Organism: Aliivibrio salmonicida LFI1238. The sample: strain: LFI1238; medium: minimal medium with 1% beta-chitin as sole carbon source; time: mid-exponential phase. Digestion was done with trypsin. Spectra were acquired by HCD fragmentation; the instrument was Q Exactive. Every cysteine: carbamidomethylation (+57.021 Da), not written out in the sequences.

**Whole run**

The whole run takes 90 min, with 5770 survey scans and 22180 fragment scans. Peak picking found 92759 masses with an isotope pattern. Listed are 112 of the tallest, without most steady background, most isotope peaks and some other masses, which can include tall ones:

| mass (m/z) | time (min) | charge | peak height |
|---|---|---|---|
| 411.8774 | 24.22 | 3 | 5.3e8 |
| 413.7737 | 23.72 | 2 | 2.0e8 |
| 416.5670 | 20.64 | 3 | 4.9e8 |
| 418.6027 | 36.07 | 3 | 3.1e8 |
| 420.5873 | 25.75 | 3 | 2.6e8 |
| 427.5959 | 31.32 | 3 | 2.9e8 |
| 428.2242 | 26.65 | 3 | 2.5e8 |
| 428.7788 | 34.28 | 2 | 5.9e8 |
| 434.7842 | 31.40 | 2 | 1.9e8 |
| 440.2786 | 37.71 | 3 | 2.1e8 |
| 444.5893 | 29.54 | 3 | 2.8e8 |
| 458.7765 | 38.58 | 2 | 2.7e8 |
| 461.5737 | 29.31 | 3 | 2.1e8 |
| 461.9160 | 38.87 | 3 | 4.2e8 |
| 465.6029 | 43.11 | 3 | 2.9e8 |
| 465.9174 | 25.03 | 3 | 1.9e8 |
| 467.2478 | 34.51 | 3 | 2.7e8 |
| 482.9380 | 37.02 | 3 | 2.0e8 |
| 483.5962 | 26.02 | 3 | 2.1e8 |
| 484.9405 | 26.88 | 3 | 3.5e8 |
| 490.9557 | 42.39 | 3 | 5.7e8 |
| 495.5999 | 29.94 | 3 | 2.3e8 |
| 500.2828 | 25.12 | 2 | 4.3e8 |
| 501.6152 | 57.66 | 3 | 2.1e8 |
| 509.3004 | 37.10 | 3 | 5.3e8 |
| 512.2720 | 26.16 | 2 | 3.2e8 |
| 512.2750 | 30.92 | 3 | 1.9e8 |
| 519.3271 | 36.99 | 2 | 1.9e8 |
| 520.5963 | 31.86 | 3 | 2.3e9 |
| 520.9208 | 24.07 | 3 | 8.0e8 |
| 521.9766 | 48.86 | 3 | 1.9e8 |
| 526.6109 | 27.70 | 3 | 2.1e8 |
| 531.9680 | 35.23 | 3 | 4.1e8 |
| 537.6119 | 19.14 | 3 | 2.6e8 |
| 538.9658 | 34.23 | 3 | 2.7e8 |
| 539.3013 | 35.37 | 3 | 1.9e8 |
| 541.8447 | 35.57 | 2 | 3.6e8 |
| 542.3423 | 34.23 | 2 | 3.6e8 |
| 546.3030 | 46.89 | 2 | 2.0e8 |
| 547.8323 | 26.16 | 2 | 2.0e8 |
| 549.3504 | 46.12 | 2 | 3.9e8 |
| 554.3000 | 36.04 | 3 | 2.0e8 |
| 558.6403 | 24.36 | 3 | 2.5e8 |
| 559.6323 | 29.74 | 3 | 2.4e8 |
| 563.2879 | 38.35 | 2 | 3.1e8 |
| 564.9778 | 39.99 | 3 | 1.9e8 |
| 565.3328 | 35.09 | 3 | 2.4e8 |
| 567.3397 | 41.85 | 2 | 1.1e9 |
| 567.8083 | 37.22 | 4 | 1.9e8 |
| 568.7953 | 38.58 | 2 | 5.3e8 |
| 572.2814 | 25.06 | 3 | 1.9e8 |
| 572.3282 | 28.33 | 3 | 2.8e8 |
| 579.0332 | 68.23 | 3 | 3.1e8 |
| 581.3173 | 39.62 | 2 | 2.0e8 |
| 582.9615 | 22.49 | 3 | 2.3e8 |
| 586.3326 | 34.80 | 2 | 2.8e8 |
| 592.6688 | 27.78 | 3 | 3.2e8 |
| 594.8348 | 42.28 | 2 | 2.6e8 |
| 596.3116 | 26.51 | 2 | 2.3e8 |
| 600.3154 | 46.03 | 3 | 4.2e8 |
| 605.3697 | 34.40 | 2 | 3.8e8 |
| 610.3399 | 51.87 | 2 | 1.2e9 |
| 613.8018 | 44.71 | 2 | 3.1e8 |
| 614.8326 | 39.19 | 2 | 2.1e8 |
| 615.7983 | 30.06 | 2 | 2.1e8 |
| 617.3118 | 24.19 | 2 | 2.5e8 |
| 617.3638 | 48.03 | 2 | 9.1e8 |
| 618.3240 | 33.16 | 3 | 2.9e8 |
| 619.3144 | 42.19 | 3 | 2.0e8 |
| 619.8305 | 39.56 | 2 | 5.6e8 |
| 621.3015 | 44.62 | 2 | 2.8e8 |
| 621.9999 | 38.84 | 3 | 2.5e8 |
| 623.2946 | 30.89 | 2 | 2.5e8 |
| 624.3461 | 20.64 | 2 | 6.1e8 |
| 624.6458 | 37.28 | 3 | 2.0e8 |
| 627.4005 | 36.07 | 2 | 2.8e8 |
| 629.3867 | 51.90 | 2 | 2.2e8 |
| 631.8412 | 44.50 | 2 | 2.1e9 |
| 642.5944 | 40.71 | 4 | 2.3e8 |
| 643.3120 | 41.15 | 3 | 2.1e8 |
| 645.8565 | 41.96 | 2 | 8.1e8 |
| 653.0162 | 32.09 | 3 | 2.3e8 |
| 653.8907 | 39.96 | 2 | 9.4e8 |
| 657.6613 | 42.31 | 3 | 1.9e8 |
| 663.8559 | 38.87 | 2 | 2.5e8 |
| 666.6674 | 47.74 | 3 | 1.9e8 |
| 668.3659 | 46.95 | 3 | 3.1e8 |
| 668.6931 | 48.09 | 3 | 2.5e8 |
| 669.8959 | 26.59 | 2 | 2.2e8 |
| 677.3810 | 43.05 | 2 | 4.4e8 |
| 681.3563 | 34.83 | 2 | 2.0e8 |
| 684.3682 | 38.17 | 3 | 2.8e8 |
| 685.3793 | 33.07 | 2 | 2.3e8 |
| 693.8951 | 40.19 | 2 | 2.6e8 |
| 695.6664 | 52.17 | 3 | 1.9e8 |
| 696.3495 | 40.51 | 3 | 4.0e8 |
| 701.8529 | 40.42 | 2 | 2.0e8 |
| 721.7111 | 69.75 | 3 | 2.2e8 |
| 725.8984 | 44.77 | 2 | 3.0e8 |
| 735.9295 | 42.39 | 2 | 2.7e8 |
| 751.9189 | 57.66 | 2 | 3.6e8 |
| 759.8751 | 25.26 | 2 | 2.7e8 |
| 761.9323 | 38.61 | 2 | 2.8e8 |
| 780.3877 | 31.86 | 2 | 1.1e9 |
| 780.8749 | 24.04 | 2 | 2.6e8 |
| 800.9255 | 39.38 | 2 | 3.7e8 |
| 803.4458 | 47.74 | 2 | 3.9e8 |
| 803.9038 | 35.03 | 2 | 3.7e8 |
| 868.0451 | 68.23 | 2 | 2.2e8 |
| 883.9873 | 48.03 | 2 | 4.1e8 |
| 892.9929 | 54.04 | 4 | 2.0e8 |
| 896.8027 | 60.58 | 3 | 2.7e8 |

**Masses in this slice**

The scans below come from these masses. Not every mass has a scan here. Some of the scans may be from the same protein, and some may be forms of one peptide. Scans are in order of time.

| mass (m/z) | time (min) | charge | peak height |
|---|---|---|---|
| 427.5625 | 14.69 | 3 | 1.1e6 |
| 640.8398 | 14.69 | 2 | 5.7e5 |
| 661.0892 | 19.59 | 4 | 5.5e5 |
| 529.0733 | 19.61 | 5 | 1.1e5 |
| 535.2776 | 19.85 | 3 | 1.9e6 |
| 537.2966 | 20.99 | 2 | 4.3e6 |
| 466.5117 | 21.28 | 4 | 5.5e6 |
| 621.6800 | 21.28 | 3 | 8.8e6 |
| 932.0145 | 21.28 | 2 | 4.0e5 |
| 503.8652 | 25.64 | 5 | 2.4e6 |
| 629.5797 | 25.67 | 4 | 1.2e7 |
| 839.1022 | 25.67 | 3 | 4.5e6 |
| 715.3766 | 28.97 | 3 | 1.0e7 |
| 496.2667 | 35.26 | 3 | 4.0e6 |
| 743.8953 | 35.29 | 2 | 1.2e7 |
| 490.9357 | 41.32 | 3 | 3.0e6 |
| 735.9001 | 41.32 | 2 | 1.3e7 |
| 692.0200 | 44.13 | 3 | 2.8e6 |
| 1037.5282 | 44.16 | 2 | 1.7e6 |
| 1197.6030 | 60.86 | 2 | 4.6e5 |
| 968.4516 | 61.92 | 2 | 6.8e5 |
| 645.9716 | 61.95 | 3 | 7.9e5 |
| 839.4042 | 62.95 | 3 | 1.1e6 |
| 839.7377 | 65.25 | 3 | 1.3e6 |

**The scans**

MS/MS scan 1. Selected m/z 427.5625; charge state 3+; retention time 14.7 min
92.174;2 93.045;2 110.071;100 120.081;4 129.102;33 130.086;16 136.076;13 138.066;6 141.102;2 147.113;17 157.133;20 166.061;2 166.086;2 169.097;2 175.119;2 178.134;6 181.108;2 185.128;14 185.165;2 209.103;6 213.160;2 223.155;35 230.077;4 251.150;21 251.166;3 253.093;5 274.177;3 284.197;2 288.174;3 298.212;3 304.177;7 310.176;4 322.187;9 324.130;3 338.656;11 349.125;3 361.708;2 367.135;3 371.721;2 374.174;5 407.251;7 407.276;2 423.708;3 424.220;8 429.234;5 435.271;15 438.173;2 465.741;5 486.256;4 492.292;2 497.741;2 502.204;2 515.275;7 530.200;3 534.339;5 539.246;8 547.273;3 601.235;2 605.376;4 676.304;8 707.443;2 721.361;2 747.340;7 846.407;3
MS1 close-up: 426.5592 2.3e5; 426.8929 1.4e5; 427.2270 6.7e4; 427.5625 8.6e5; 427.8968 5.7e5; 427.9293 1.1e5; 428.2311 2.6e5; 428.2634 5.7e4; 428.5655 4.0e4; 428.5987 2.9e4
Proposed sequence: HIALVAHDNYK
Match confidence: firm
Source protein: Methylglyoxal synthase (mgsA, B6EI79)
Identified fragments: 147.113 (y1) | 310.176 (y2) | 424.220 (y3) | 539.246 (y4) | 676.304 (y5) | 338.656 (y5^2) | 747.340 (y6) | 374.174 (y6^2) | 846.407 (y7) | 423.708 (y7^2) | 251.150 (b2) | 322.187 (b3) | 435.271 (b4) | 534.339 (b5) | 605.376 (b6) | 371.721 (b7^2) | 429.234 (b8^2) | 486.256 (b9^2) | 129.102 (y1-H2O) | 130.086 (y1-NH3) | 304.177 (b3-H2O) | 223.155 (a2) | 407.276 (a4) | 157.133 (internal IA-CO) | 181.108 (internal AH-CO) | 185.128 (internal IA) | 185.165 (internal LV-CO) | 209.103 (internal AH) | 213.160 (internal LV) | 230.077 (internal DN) | 253.093 (internal HD) | 284.197 (internal ALV) | 298.212 (internal IAL) | 324.130 (internal AHD) | 367.135 (internal HDN) | 438.173 (internal AHDN) | 530.200 (internal HDNY) | 110.071 (immonium H) | 136.076 (immonium Y)

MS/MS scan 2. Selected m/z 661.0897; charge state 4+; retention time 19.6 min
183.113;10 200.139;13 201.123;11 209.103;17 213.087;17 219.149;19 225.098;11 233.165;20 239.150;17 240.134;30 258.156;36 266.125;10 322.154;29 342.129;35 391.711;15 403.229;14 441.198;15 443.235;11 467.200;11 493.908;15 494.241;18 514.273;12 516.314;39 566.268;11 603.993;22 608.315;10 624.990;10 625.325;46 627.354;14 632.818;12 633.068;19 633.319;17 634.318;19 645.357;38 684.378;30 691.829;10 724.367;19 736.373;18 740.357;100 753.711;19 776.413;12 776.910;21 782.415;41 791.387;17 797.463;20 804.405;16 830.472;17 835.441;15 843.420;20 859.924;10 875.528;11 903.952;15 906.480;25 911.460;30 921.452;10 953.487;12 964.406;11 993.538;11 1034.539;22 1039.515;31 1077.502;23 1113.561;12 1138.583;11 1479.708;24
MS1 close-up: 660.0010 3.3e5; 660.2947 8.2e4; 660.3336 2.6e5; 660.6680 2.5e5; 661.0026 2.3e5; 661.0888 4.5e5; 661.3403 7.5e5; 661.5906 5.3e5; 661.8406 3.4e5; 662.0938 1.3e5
Proposed sequence: LGVNSHQVAQKPDEVQEHELLDR
Match confidence: firm
Source protein: Biotin synthase (bioB, B6ESC7)
Identified fragments: 403.229 (y3) | 516.314 (y4) | 645.357 (y5) | 782.415 (y6) | 391.711 (y6^2) | 911.460 (y7) | 1039.515 (y8) | 1138.583 (y9) | 634.318 (y10^2) | 691.829 (y11^2) | 1479.708 (y12) | 740.357 (y12^2) | 493.908 (y12^3) | 804.405 (y13^2) | 903.952 (y15^2) | 953.487 (y16^2) | 724.367 (y18^3) | 791.387 (y20^3) | 843.420 (y22^3) | 632.818 (y22^4) | 608.315 (b6) | 736.373 (b7) | 835.441 (b8) | 906.480 (b9) | 1034.539 (b10) | 859.924 (y14-NH3^2) | 921.452 (b17-H2O^2) | 213.087 (internal PD) | 225.098 (internal SH) | 266.125 (internal HQ) | 342.129 (internal PDE) | 441.198 (internal PDEV) | 467.200 (internal NSHQ) | 494.241 (y12^3 13C) | 633.068 (y22^4 13C) | 633.319 (y22^4 13C2)

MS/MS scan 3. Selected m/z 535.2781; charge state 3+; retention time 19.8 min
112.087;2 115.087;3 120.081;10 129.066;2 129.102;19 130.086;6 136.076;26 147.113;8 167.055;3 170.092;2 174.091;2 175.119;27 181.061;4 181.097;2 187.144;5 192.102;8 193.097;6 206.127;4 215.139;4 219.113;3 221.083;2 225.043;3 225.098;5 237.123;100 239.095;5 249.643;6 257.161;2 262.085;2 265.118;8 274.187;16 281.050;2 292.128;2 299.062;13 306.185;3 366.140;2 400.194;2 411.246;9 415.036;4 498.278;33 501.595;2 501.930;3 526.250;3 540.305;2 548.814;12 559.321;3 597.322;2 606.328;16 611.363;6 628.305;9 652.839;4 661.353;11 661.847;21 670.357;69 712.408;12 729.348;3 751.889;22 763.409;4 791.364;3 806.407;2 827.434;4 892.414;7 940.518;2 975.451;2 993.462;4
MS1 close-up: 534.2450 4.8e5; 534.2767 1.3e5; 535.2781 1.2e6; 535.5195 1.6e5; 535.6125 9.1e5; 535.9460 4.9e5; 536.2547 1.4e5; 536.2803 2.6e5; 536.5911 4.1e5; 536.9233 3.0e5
Proposed sequence: TYQDRLDTLSHVR
Match confidence: firm
Source protein: Biotin synthase (bioB, B6ESC7)
Identified fragments: 175.119 (y1) | 274.187 (y2) | 411.246 (y3) | 206.127 (y3^2) | 498.278 (y4) | 249.643 (y4^2) | 611.363 (y5) | 306.185 (y5^2) | 712.408 (y6) | 827.434 (y7) | 940.518 (y8) | 548.814 (y9^2) | 606.328 (y10^2) | 670.357 (y11^2) | 751.889 (y12^2) | 501.595 (y12^3) | 265.118 (b2) | 892.414 (b7) | 993.462 (b8) | 257.161 (y2-NH3) | 540.305 (y9-NH3^2) | 597.322 (y10-H2O^2) | 661.353 (y11-H2O^2) | 661.847 (y11-NH3^2) | 975.451 (b8-H2O) | 237.123 (a2) | 187.144 (internal TL-CO) | 215.139 (internal TL) | 225.098 (internal SH) | 292.128 (internal YQ) | 400.194 (internal QDR) | 112.087 (immonium R-NH3) | 136.076 (immonium Y) | 501.930 (y12^3 13C)

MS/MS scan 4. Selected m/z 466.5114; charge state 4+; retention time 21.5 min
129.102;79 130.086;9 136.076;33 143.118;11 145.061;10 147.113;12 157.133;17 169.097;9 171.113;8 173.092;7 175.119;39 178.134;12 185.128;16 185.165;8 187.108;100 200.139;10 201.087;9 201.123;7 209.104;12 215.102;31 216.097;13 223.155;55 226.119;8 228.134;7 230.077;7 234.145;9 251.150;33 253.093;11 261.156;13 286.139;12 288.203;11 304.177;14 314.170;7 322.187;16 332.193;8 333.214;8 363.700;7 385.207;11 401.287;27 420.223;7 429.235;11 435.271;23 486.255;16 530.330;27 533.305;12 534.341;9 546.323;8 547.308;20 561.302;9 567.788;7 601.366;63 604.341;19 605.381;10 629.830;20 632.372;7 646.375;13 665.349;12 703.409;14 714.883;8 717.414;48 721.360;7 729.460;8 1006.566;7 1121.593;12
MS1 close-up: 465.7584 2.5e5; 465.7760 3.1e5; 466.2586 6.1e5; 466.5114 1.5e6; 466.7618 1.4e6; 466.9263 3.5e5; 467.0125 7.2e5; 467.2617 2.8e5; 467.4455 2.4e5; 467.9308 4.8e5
Against scan 1, this peptide measures about 582.35 Da heavier. Shared peaks include that scan's b2, b3, b4, b5, b6, b8^2 and b9^2. Moved by the same mass, divided by the ion's charge: scan 1's y1 to 729.460 (y6 here), y3 to 1006.566 (y8 here), y4 to 1121.593 (y9 here), y5^2 to 629.830 (y10^2 here), y6^2 to 665.349 (y11^2 here).
Proposed sequence: HIALVAHDNYKAELLR
Match confidence: firm
Source protein: Methylglyoxal synthase (mgsA, B6EI79)
Identified fragments: 175.119 (y1) | 288.203 (y2) | 401.287 (y3) | 530.330 (y4) | 601.366 (y5) | 729.460 (y6) | 1006.566 (y8) | 1121.593 (y9) | 561.302 (y9^2) | 629.830 (y10^2) | 420.223 (y10^3) | 665.349 (y11^2) | 714.883 (y12^2) | 251.150 (b2) | 322.187 (b3) | 435.271 (b4) | 534.341 (b5) | 605.381 (b6) | 429.235 (b8^2) | 486.255 (b9^2) | 567.788 (b10^2) | 304.177 (b3-H2O) | 223.155 (a2) | 143.118 (internal VA-CO) | 157.133 (internal IA-CO) | 171.113 (internal VA) | 173.092 (internal AE-CO) | 185.128 (internal IA) | 200.139 (internal KA) | 201.087 (internal AE) | 209.104 (internal AH) | 230.077 (internal DN) | 253.093 (internal HD) | 314.170 (internal AEL) | 136.076 (immonium Y)

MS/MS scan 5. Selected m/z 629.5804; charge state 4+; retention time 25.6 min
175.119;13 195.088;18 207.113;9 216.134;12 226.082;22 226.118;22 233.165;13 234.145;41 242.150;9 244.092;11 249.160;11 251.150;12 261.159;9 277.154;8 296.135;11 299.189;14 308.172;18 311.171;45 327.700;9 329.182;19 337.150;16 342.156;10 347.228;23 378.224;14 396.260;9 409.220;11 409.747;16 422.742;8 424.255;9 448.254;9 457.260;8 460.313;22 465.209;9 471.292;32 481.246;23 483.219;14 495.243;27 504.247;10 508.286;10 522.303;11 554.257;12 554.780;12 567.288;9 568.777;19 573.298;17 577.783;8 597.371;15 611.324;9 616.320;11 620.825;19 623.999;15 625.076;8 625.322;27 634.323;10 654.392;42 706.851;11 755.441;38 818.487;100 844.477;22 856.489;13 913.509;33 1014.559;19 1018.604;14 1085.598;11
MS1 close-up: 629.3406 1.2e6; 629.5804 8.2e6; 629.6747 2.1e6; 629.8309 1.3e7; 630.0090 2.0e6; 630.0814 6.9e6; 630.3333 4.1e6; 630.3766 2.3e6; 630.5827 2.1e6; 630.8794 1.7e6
Proposed sequence: ENKEALQGHFLYATGTTGHLLSK
Match confidence: firm
Source protein: Methylglyoxal synthase (mgsA, B6EI79)
Identified fragments: 234.145 (y2) | 347.228 (y3) | 460.313 (y4) | 597.371 (y5) | 299.189 (y5^2) | 654.392 (y6) | 327.700 (y6^2) | 755.441 (y7) | 378.224 (y7^2) | 856.489 (y8) | 913.509 (y9) | 457.260 (y9^2) | 1014.559 (y10) | 1085.598 (y11) | 244.092 (b2) | 504.247 (b9^2) | 577.783 (b10^2) | 634.323 (b11^2) | 216.134 (y2-H2O) | 448.254 (y9-H2O^2) | 616.320 (y12-NH3^2) | 226.082 (b2-H2O) | 483.219 (b4-H2O) | 554.257 (b5-H2O) | 495.243 (b9-H2O^2) | 568.777 (b10-H2O^2) | 706.851 (b12-H2O^2) | 625.076 (prec-H2O^4) | 625.322 (prec-NH3^4) | 195.088 (internal GH) | 233.165 (internal FL-CO) | 249.160 (internal LY-CO) | 251.150 (internal HL) | 261.159 (internal FL) | 277.154 (internal LY) | 296.135 (internal TGH) | 308.172 (internal GHL) | 342.156 (internal GHF) | 409.220 (internal TGHL)
Probably mixed in: AGISIPLHPGAVK [z=2] - 242.150 (b3) | 329.182 (b4) | 471.292 (y5) | 818.487 (y8) | 1018.604 (y10)

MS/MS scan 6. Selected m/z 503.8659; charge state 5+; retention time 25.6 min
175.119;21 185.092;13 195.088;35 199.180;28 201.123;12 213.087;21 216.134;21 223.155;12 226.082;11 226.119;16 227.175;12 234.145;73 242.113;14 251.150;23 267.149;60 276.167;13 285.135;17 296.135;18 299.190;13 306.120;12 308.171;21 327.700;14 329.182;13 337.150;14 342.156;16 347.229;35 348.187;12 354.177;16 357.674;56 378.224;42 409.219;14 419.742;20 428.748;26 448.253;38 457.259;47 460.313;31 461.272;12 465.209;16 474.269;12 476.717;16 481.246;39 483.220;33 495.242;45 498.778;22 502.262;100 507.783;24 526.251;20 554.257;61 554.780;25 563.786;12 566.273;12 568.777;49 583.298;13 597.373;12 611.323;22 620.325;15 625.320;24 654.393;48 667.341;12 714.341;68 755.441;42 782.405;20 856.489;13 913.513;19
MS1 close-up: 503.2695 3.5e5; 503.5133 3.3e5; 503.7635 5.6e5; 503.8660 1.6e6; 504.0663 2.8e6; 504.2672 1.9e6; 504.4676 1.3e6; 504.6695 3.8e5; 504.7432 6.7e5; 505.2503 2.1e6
The same neutral mass as scan 5, at another charge and at about the same time. Recurring here: scan 5's y5^2, y6, y6^2, y7, y7^2, y8, y9 and y9^2.
Proposed sequence: ENKEALQGHFLYATGTTGHLLSK
Match confidence: good
Source protein: Methylglyoxal synthase (mgsA, B6EI79)
Identified fragments: 234.145 (y2) | 347.229 (y3) | 460.313 (y4) | 597.373 (y5) | 299.190 (y5^2) | 654.393 (y6) | 327.700 (y6^2) | 755.441 (y7) | 378.224 (y7^2) | 856.489 (y8) | 428.748 (y8^2) | 913.513 (y9) | 457.259 (y9^2) | 507.783 (y10^2) | 216.134 (y2-H2O) | 419.742 (y8-H2O^2) | 448.253 (y9-H2O^2) | 498.778 (y10-H2O^2) | 226.082 (b2-H2O) | 354.177 (b3-H2O) | 483.220 (b4-H2O) | 242.113 (b4-H2O^2) | 554.257 (b5-H2O) | 667.341 (b6-H2O) | 495.242 (b9-H2O^2) | 568.777 (b10-H2O^2) | 625.320 (b11-H2O^2) | 195.088 (internal GH) | 199.180 (internal LL-CO) | 201.123 (internal LS) | 223.155 (internal HL-CO) | 227.175 (internal LL) | 251.150 (internal HL) | 285.135 (internal HF) | 296.135 (internal TGH) | 308.171 (internal GHL) | 329.182 (internal KEA) | 342.156 (internal GHF) | 409.219 (internal TGHL)

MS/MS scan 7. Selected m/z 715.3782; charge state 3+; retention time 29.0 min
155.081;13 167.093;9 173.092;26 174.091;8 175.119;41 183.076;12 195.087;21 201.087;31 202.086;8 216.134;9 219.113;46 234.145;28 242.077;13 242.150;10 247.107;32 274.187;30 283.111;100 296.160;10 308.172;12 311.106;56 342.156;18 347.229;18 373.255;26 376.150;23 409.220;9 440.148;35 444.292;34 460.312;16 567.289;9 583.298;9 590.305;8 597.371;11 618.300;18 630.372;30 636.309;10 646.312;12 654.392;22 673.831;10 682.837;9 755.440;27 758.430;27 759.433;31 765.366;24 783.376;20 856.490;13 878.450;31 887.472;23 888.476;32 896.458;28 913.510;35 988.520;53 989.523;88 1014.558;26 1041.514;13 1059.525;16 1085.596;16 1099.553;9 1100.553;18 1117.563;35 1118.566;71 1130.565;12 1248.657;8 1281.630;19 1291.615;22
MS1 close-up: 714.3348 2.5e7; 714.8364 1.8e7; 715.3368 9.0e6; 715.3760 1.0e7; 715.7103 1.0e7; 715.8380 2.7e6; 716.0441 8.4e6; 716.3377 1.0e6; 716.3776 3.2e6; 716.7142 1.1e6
Compared with scan 5, this peptide measures about 371.18 Da lighter. Shared peaks include scan 5's y4, y5, y6, y7, y8, y9, y10 and y11.
Proposed sequence: EALQGHFLYATGTTGHLLSK
Match confidence: firm
Source protein: Methylglyoxal synthase (mgsA, B6EI79)
Identified fragments: 234.145 (y2) | 347.229 (y3) | 460.312 (y4) | 597.371 (y5) | 654.392 (y6) | 755.440 (y7) | 856.490 (y8) | 913.510 (y9) | 1014.558 (y10) | 1085.596 (y11) | 1248.657 (y12) | 201.087 (b2) | 636.309 (b6) | 783.376 (b7) | 896.458 (b8) | 1059.525 (b9) | 1130.565 (b10) | 216.134 (y2-H2O) | 183.076 (b2-H2O) | 296.160 (b3-H2O) | 618.300 (b6-H2O) | 765.366 (b7-H2O) | 878.450 (b8-H2O) | 1041.514 (b9-H2O) | 173.092 (a2) | 308.172 (internal GHL) | 342.156 (internal GHF) | 409.220 (internal TGHL)
Probably mixed in: M[+15.9949]YETEQWAVVR [z=2] - 175.119 (y1) | 274.187 (y2) | 311.106 (b2) | 373.255 (y3) | 440.148 (b3) | 444.292 (y4) | 630.372 (y5) | 758.430 (y6) | 887.472 (y7) | 988.520 (y8) | 1117.563 (y9)

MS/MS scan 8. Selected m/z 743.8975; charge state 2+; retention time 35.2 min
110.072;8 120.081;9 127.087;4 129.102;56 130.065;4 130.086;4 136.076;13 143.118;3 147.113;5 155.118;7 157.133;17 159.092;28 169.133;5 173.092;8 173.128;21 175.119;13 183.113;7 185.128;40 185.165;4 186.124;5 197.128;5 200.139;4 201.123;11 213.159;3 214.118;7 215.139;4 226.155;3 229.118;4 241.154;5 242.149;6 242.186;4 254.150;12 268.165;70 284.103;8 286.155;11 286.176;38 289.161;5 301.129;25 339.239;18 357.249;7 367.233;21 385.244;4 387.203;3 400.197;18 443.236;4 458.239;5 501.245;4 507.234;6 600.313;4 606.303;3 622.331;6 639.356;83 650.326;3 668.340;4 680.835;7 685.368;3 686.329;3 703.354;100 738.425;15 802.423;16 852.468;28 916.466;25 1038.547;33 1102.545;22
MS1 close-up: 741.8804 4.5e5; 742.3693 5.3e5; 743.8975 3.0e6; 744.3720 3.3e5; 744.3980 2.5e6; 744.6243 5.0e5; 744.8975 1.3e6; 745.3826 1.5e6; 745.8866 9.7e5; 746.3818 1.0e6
Proposed sequence: IATVWNVPVAM[+15.9949]NR
Match confidence: firm
Source protein: Methylglyoxal synthase (mgsA, B6EI79)
Identified fragments: 175.119 (y1) | 289.161 (y2) | 507.234 (y4) | 606.303 (y5) | 703.354 (y6) | 802.423 (y7) | 916.466 (y8) | 1102.545 (y9) | 185.128 (b2) | 286.176 (b3) | 385.244 (b4) | 685.368 (b6) | 443.236 (y4-CH4SO) | 639.356 (y6-CH4SO) | 686.329 (y6-NH3) | 738.425 (y7-CH4SO) | 852.468 (y8-CH4SO) | 1038.547 (y9-CH4SO) | 268.165 (b3-H2O) | 367.233 (b4-H2O) | 668.340 (b6-NH3) | 157.133 (a2) | 357.249 (a4) | 169.133 (internal VP-CO) | 173.092 (internal AT) | 173.128 (internal TV-CO) | 183.113 (internal TV-H2O) | 186.124 (internal NV-CO) | 197.128 (internal VP) | 201.123 (internal TV) | 214.118 (internal NV) | 286.155 (internal VW) | 301.129 (internal WN) | 387.203 (internal TVW) | 400.197 (internal VWN) | 458.239 (internal ATVW) | 501.245 (internal TVWN) | 159.092 (immonium W)

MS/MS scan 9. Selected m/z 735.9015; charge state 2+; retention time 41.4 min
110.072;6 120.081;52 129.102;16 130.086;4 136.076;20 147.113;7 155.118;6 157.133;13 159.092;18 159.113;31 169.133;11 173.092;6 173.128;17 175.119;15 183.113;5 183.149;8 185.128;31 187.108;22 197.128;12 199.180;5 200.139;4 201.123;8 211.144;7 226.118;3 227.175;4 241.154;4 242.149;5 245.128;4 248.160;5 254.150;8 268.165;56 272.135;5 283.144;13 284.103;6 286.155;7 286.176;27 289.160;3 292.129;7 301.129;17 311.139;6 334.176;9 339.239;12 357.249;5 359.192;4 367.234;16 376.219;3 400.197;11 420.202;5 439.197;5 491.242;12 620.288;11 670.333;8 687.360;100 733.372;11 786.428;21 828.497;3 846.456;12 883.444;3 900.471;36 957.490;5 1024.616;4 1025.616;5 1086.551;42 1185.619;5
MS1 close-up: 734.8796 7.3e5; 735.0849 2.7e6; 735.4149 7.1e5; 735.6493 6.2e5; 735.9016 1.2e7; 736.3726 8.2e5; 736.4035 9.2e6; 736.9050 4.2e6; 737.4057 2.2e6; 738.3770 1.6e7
Against scan 8, this peptide measures about 15.99 Da lighter. The peaks in common include scan 8's b2, b3, y1 and y2. Shifted by that mass: scan 8's y4 to 491.242, y6 to 687.360, y7 to 786.428, y8 to 900.471, y9 to 1086.551.
Proposed sequence: IATVWNVPVAMNR
Match confidence: firm
Source protein: Methylglyoxal synthase (mgsA, B6EI79)
Identified fragments: 175.119 (y1) | 289.160 (y2) | 420.202 (y3) | 491.242 (y4) | 687.360 (y6) | 786.428 (y7) | 900.471 (y8) | 1086.551 (y9) | 1185.619 (y10) | 185.128 (b2) | 286.176 (b3) | 272.135 (y2-NH3) | 670.333 (y6-NH3) | 883.444 (y8-NH3) | 268.165 (b3-H2O) | 367.234 (b4-H2O) | 157.133 (a2) | 169.133 (internal VP-CO) | 173.092 (internal AT) | 173.128 (internal TV-CO) | 183.113 (internal TV-H2O) | 197.128 (internal VP) | 201.123 (internal TV) | 286.155 (internal VW) | 301.129 (internal WN) | 400.197 (internal VWN) | 159.092 (immonium W)

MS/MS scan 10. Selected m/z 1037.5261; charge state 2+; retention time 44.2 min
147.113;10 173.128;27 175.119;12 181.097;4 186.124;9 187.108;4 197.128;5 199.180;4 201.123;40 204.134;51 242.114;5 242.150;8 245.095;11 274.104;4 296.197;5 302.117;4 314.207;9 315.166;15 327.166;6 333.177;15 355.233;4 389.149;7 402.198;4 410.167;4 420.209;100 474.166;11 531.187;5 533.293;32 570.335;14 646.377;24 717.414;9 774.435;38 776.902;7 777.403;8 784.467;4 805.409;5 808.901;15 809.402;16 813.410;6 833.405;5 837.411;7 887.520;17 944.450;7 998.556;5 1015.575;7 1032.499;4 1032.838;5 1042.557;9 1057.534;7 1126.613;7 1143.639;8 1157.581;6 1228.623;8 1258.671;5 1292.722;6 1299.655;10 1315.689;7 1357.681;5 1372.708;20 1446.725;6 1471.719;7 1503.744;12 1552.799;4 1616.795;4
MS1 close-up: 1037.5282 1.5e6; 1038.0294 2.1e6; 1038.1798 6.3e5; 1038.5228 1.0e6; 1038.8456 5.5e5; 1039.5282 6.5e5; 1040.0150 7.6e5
Proposed sequence: SLLSGPM[+15.9949]GGDQQLGALISEGK
Match confidence: firm
Source protein: Methylglyoxal synthase (mgsA, B6EI79)
Identified fragments: 147.113 (y1) | 204.134 (y2) | 333.177 (y3) | 420.209 (y4) | 533.293 (y5) | 646.377 (y6) | 717.414 (y7) | 774.435 (y8) | 887.520 (y9) | 1015.575 (y10) | 1143.639 (y11) | 1258.671 (y12) | 1315.689 (y13) | 1372.708 (y14) | 1616.795 (y16) | 808.901 (y16^2) | 837.411 (y17^2) | 201.123 (b2) | 314.207 (b3) | 186.124 (y2-H2O) | 187.108 (y2-NH3) | 315.166 (y3-H2O) | 402.198 (y4-H2O) | 998.556 (y10-NH3) | 1126.613 (y11-NH3) | 1552.799 (y16-CH4SO) | 776.902 (y16-CH4SO^2) | 805.409 (y17-CH4SO^2) | 296.197 (b3-H2O) | 173.128 (a2) | 242.114 (internal SGP) | 242.150 (internal QL) | 245.095 (internal PM[+15.9949]) | 274.104 (internal SEG) | 302.117 (internal GPM[+15.9949]) | 355.233 (internal LGAL) | 389.149 (internal SGPM[+15.9949]) | 474.166 (internal PM[+15.9949]GGD) | 777.403 (y16-CH4SO^2 13C) | 809.402 (y16^2 13C)

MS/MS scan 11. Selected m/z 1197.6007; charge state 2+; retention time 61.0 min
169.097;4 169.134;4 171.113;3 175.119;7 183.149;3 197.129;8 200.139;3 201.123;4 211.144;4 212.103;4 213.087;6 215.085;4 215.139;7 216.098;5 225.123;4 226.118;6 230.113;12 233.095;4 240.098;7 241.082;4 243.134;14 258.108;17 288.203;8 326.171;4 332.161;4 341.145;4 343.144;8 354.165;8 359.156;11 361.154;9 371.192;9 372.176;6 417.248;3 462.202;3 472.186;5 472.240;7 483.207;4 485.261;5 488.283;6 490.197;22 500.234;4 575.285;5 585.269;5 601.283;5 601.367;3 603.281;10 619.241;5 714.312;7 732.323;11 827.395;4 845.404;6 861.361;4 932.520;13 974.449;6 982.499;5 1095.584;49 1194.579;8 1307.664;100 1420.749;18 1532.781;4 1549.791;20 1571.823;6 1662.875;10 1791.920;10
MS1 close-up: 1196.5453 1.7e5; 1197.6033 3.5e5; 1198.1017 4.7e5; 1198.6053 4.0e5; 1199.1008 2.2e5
Proposed sequence: MTQEIEIEIPDYPAYLAERI
Match confidence: firm
Source protein: Methylglyoxal synthase (mgsA, B6EI79)
Identified fragments: 288.203 (y2) | 417.248 (y3) | 488.283 (y4) | 601.367 (y5) | 932.520 (y8) | 1095.584 (y9) | 1307.664 (y11) | 1420.749 (y12) | 1549.791 (y13) | 1662.875 (y14) | 1791.920 (y15) | 233.095 (b2) | 361.154 (b3) | 490.197 (b4) | 603.281 (b5) | 732.323 (b6) | 845.404 (b7) | 974.449 (b8) | 215.085 (b2-H2O) | 343.144 (b3-H2O) | 472.186 (b4-H2O) | 585.269 (b5-H2O) | 714.312 (b6-H2O) | 827.395 (b7-H2O) | 462.202 (a4) | 575.285 (a5) | 169.097 (internal PA) | 183.149 (internal IP-CO) | 211.144 (internal IP) | 212.103 (internal TQ-H2O) | 213.087 (internal PD) | 215.139 (internal EI-CO) | 225.123 (internal EI-H2O) | 230.113 (internal TQ) | 240.098 (internal QE-H2O) | 243.134 (internal EI) | 258.108 (internal QE) | 326.171 (internal IPD) | 332.161 (internal YPA) | 341.145 (internal TQE-H2O) | 354.165 (internal EIE-H2O) | 359.156 (internal TQE) | 371.192 (internal QEI) | 372.176 (internal EIE) | 472.240 (internal TQEI) | 485.261 (internal EIEI) | 500.234 (internal QEIE)

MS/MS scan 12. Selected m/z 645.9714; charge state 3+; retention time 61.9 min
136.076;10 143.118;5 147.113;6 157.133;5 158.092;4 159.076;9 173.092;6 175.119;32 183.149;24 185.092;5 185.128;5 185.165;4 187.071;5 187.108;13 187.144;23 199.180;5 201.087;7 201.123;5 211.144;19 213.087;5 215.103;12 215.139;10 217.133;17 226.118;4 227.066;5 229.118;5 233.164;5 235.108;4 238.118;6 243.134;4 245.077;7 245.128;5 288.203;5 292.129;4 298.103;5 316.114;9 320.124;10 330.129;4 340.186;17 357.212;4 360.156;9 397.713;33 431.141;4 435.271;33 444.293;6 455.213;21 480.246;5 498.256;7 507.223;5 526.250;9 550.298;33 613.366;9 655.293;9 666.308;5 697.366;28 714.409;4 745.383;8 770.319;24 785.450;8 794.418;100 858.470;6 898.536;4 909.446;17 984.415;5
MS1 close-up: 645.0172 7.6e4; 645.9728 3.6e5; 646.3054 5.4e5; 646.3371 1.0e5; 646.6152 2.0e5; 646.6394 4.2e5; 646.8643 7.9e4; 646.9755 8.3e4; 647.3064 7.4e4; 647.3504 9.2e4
Proposed sequence: GTPLEDAEDVDPFDFIR
Match confidence: firm
Source protein: Biotin synthase (bioB, B6ESC7)
Identified fragments: 175.119 (y1) | 288.203 (y2) | 435.271 (y3) | 550.298 (y4) | 697.366 (y5) | 794.418 (y6) | 397.713 (y6^2) | 909.446 (y7) | 159.076 (b2) | 498.256 (b5) | 158.092 (y1-NH3) | 238.118 (b3-H2O) | 480.246 (b5-H2O) | 666.308 (b7-H2O) | 173.092 (internal AE-CO) | 183.149 (internal PL-CO) | 185.092 (internal DP-CO) | 187.071 (internal DA) | 187.108 (internal DV-CO) | 201.087 (internal AE) | 211.144 (internal PL) | 213.087 (internal DP) | 215.103 (internal DV) | 215.139 (internal LE-CO) | 217.133 (internal PF-CO) | 227.066 (internal ED-H2O) | 243.134 (internal LE) | 245.077 (internal ED) | 245.128 (internal PF) | 298.103 (internal EDA-H2O) | 316.114 (internal EDA) | 330.129 (internal DVD) | 340.186 (internal PLE) | 360.156 (internal DPF) | 431.141 (internal DAED) | 455.213 (internal PLED) | 507.223 (internal PFDF) | 526.250 (internal PLEDA) | 655.293 (internal PLEDAE)

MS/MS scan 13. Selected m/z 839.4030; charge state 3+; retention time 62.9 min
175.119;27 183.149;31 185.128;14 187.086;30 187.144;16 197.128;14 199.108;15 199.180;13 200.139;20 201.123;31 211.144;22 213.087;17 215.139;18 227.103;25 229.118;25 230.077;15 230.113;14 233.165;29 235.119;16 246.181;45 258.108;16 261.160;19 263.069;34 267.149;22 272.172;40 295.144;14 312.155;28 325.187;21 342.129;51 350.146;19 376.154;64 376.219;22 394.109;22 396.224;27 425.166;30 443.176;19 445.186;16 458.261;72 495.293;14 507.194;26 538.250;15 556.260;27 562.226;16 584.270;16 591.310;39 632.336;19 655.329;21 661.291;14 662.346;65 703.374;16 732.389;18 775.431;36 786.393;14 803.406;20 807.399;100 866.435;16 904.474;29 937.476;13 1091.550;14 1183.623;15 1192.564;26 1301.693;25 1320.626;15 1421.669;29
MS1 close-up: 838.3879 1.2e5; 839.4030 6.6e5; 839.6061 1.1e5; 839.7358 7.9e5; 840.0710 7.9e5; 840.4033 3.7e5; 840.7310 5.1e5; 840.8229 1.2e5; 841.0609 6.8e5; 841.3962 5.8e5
Proposed sequence: IDM[+15.9949]MIFFWDPLNAVPHDPDVK
Match confidence: good
Source protein: Methylglyoxal synthase (mgsA, B6EI79)
Identified fragments: 246.181 (y2) | 458.261 (y4) | 807.399 (y7) | 1091.550 (y10) | 1301.693 (y12) | 229.118 (b2) | 376.154 (b3) | 507.194 (b4) | 556.260 (y5-NH3) | 866.435 (y15-H2O^2) | 312.155 (b3-CH4SO) | 201.123 (a2) | 325.187 (internal PLN) | 350.146 (internal PHD) | 394.109 (internal DM[+15.9949]M) | 396.224 (internal PLNA) | 495.293 (internal PLNAV) | 562.226 (internal PHDPD) | 661.291 (internal PHDPDV)

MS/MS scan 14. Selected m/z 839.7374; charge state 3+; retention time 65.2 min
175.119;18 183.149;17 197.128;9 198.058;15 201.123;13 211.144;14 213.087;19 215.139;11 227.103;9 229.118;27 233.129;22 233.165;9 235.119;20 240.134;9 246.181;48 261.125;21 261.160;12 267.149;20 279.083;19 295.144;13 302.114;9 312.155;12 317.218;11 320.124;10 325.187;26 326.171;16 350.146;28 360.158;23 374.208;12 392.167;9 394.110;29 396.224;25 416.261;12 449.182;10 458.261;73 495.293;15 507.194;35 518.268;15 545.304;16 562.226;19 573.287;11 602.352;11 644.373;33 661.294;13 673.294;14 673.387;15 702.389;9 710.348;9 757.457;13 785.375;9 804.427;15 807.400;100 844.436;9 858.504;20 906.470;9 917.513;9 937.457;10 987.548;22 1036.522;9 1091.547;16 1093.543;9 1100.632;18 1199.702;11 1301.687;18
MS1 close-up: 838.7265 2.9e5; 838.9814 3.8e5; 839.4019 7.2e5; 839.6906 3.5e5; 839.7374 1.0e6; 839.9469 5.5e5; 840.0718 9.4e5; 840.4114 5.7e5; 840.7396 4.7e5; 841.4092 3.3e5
Proposed sequence: IDMM[+15.9949]IFFWDPLNAVPHDPDVK isolated at M+1
Match confidence: good
Source protein: Methylglyoxal synthase (mgsA, B6EI79)
Identified fragments: 246.181 (y2) | 458.261 (y4) | 573.287 (y5) | 710.348 (y6) | 807.400 (y7) | 906.470 (y8) | 1091.547 (y10) | 1301.687 (y12) | 229.118 (b2) | 360.158 (b3) | 507.194 (b4) | 201.123 (a2) | 312.155 (internal PDV) | 325.187 (internal PLN) | 326.171 (internal DPL) | 350.146 (internal PHD) | 392.167 (internal MM[+15.9949]I) | 394.110 (internal DMM[+15.9949]) | 396.224 (internal PLNA) | 449.182 (internal FWD) | 495.293 (internal PLNAV) | 562.226 (internal PHDPD) | 661.294 (internal PHDPDV)

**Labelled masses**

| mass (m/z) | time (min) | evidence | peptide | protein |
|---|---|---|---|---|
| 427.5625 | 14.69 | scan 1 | HIALVAHDNYK | mgsA |
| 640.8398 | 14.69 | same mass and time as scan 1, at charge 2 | HIALVAHDNYK | mgsA |
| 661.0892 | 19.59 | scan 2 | LGVNSHQVAQKPDEVQEHELLDR | bioB |
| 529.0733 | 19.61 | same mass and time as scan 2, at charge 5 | LGVNSHQVAQKPDEVQEHELLDR | bioB |
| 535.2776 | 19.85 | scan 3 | TYQDRLDTLSHVR | bioB |
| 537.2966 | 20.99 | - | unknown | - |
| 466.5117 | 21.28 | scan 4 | HIALVAHDNYKAELLR | mgsA |
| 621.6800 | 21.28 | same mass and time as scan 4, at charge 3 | HIALVAHDNYKAELLR | mgsA |
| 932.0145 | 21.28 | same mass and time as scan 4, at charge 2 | HIALVAHDNYKAELLR | mgsA |
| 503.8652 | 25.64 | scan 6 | ENKEALQGHFLYATGTTGHLLSK | mgsA |
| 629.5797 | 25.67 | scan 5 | ENKEALQGHFLYATGTTGHLLSK | mgsA |
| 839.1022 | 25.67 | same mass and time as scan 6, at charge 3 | ENKEALQGHFLYATGTTGHLLSK | mgsA |
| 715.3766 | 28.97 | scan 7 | EALQGHFLYATGTTGHLLSK | mgsA |
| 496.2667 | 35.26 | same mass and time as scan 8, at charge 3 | IATVWNVPVAM[+15.9949]NR | mgsA |
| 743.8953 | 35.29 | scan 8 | IATVWNVPVAM[+15.9949]NR | mgsA |
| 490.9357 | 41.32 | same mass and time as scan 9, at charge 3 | IATVWNVPVAMNR | mgsA |
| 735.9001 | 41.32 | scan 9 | IATVWNVPVAMNR | mgsA |
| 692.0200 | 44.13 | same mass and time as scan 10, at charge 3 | SLLSGPM[+15.9949]GGDQQLGALISEGK | mgsA |
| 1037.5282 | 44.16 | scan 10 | SLLSGPM[+15.9949]GGDQQLGALISEGK | mgsA |
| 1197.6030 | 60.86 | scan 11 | MTQEIEIEIPDYPAYLAERI | mgsA |
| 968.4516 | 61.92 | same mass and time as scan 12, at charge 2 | GTPLEDAEDVDPFDFIR | bioB |
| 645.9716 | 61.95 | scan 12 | GTPLEDAEDVDPFDFIR | bioB |
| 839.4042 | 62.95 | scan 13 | IDM[+15.9949]MIFFWDPLNAVPHDPDVK | mgsA |
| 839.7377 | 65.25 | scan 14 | IDMM[+15.9949]IFFWDPLNAVPHDPDVK isolated at M+1 | mgsA |

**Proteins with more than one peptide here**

- Scans 1, 4, 5, 6, 7, 8, 9, 10, 11, 13 and 14: 8 peptides of Methylglyoxal synthase (mgsA, B6EI79). These scans cover residues 13-28, 32-54, 62-103, 108-120 and 132-151 of its 151 residues.
- Scans 2, 3 and 12: 3 peptides of Biotin synthase (bioB, B6ESC7). These scans cover residues 169-181, 229-245 and 308-330 of its 350 residues.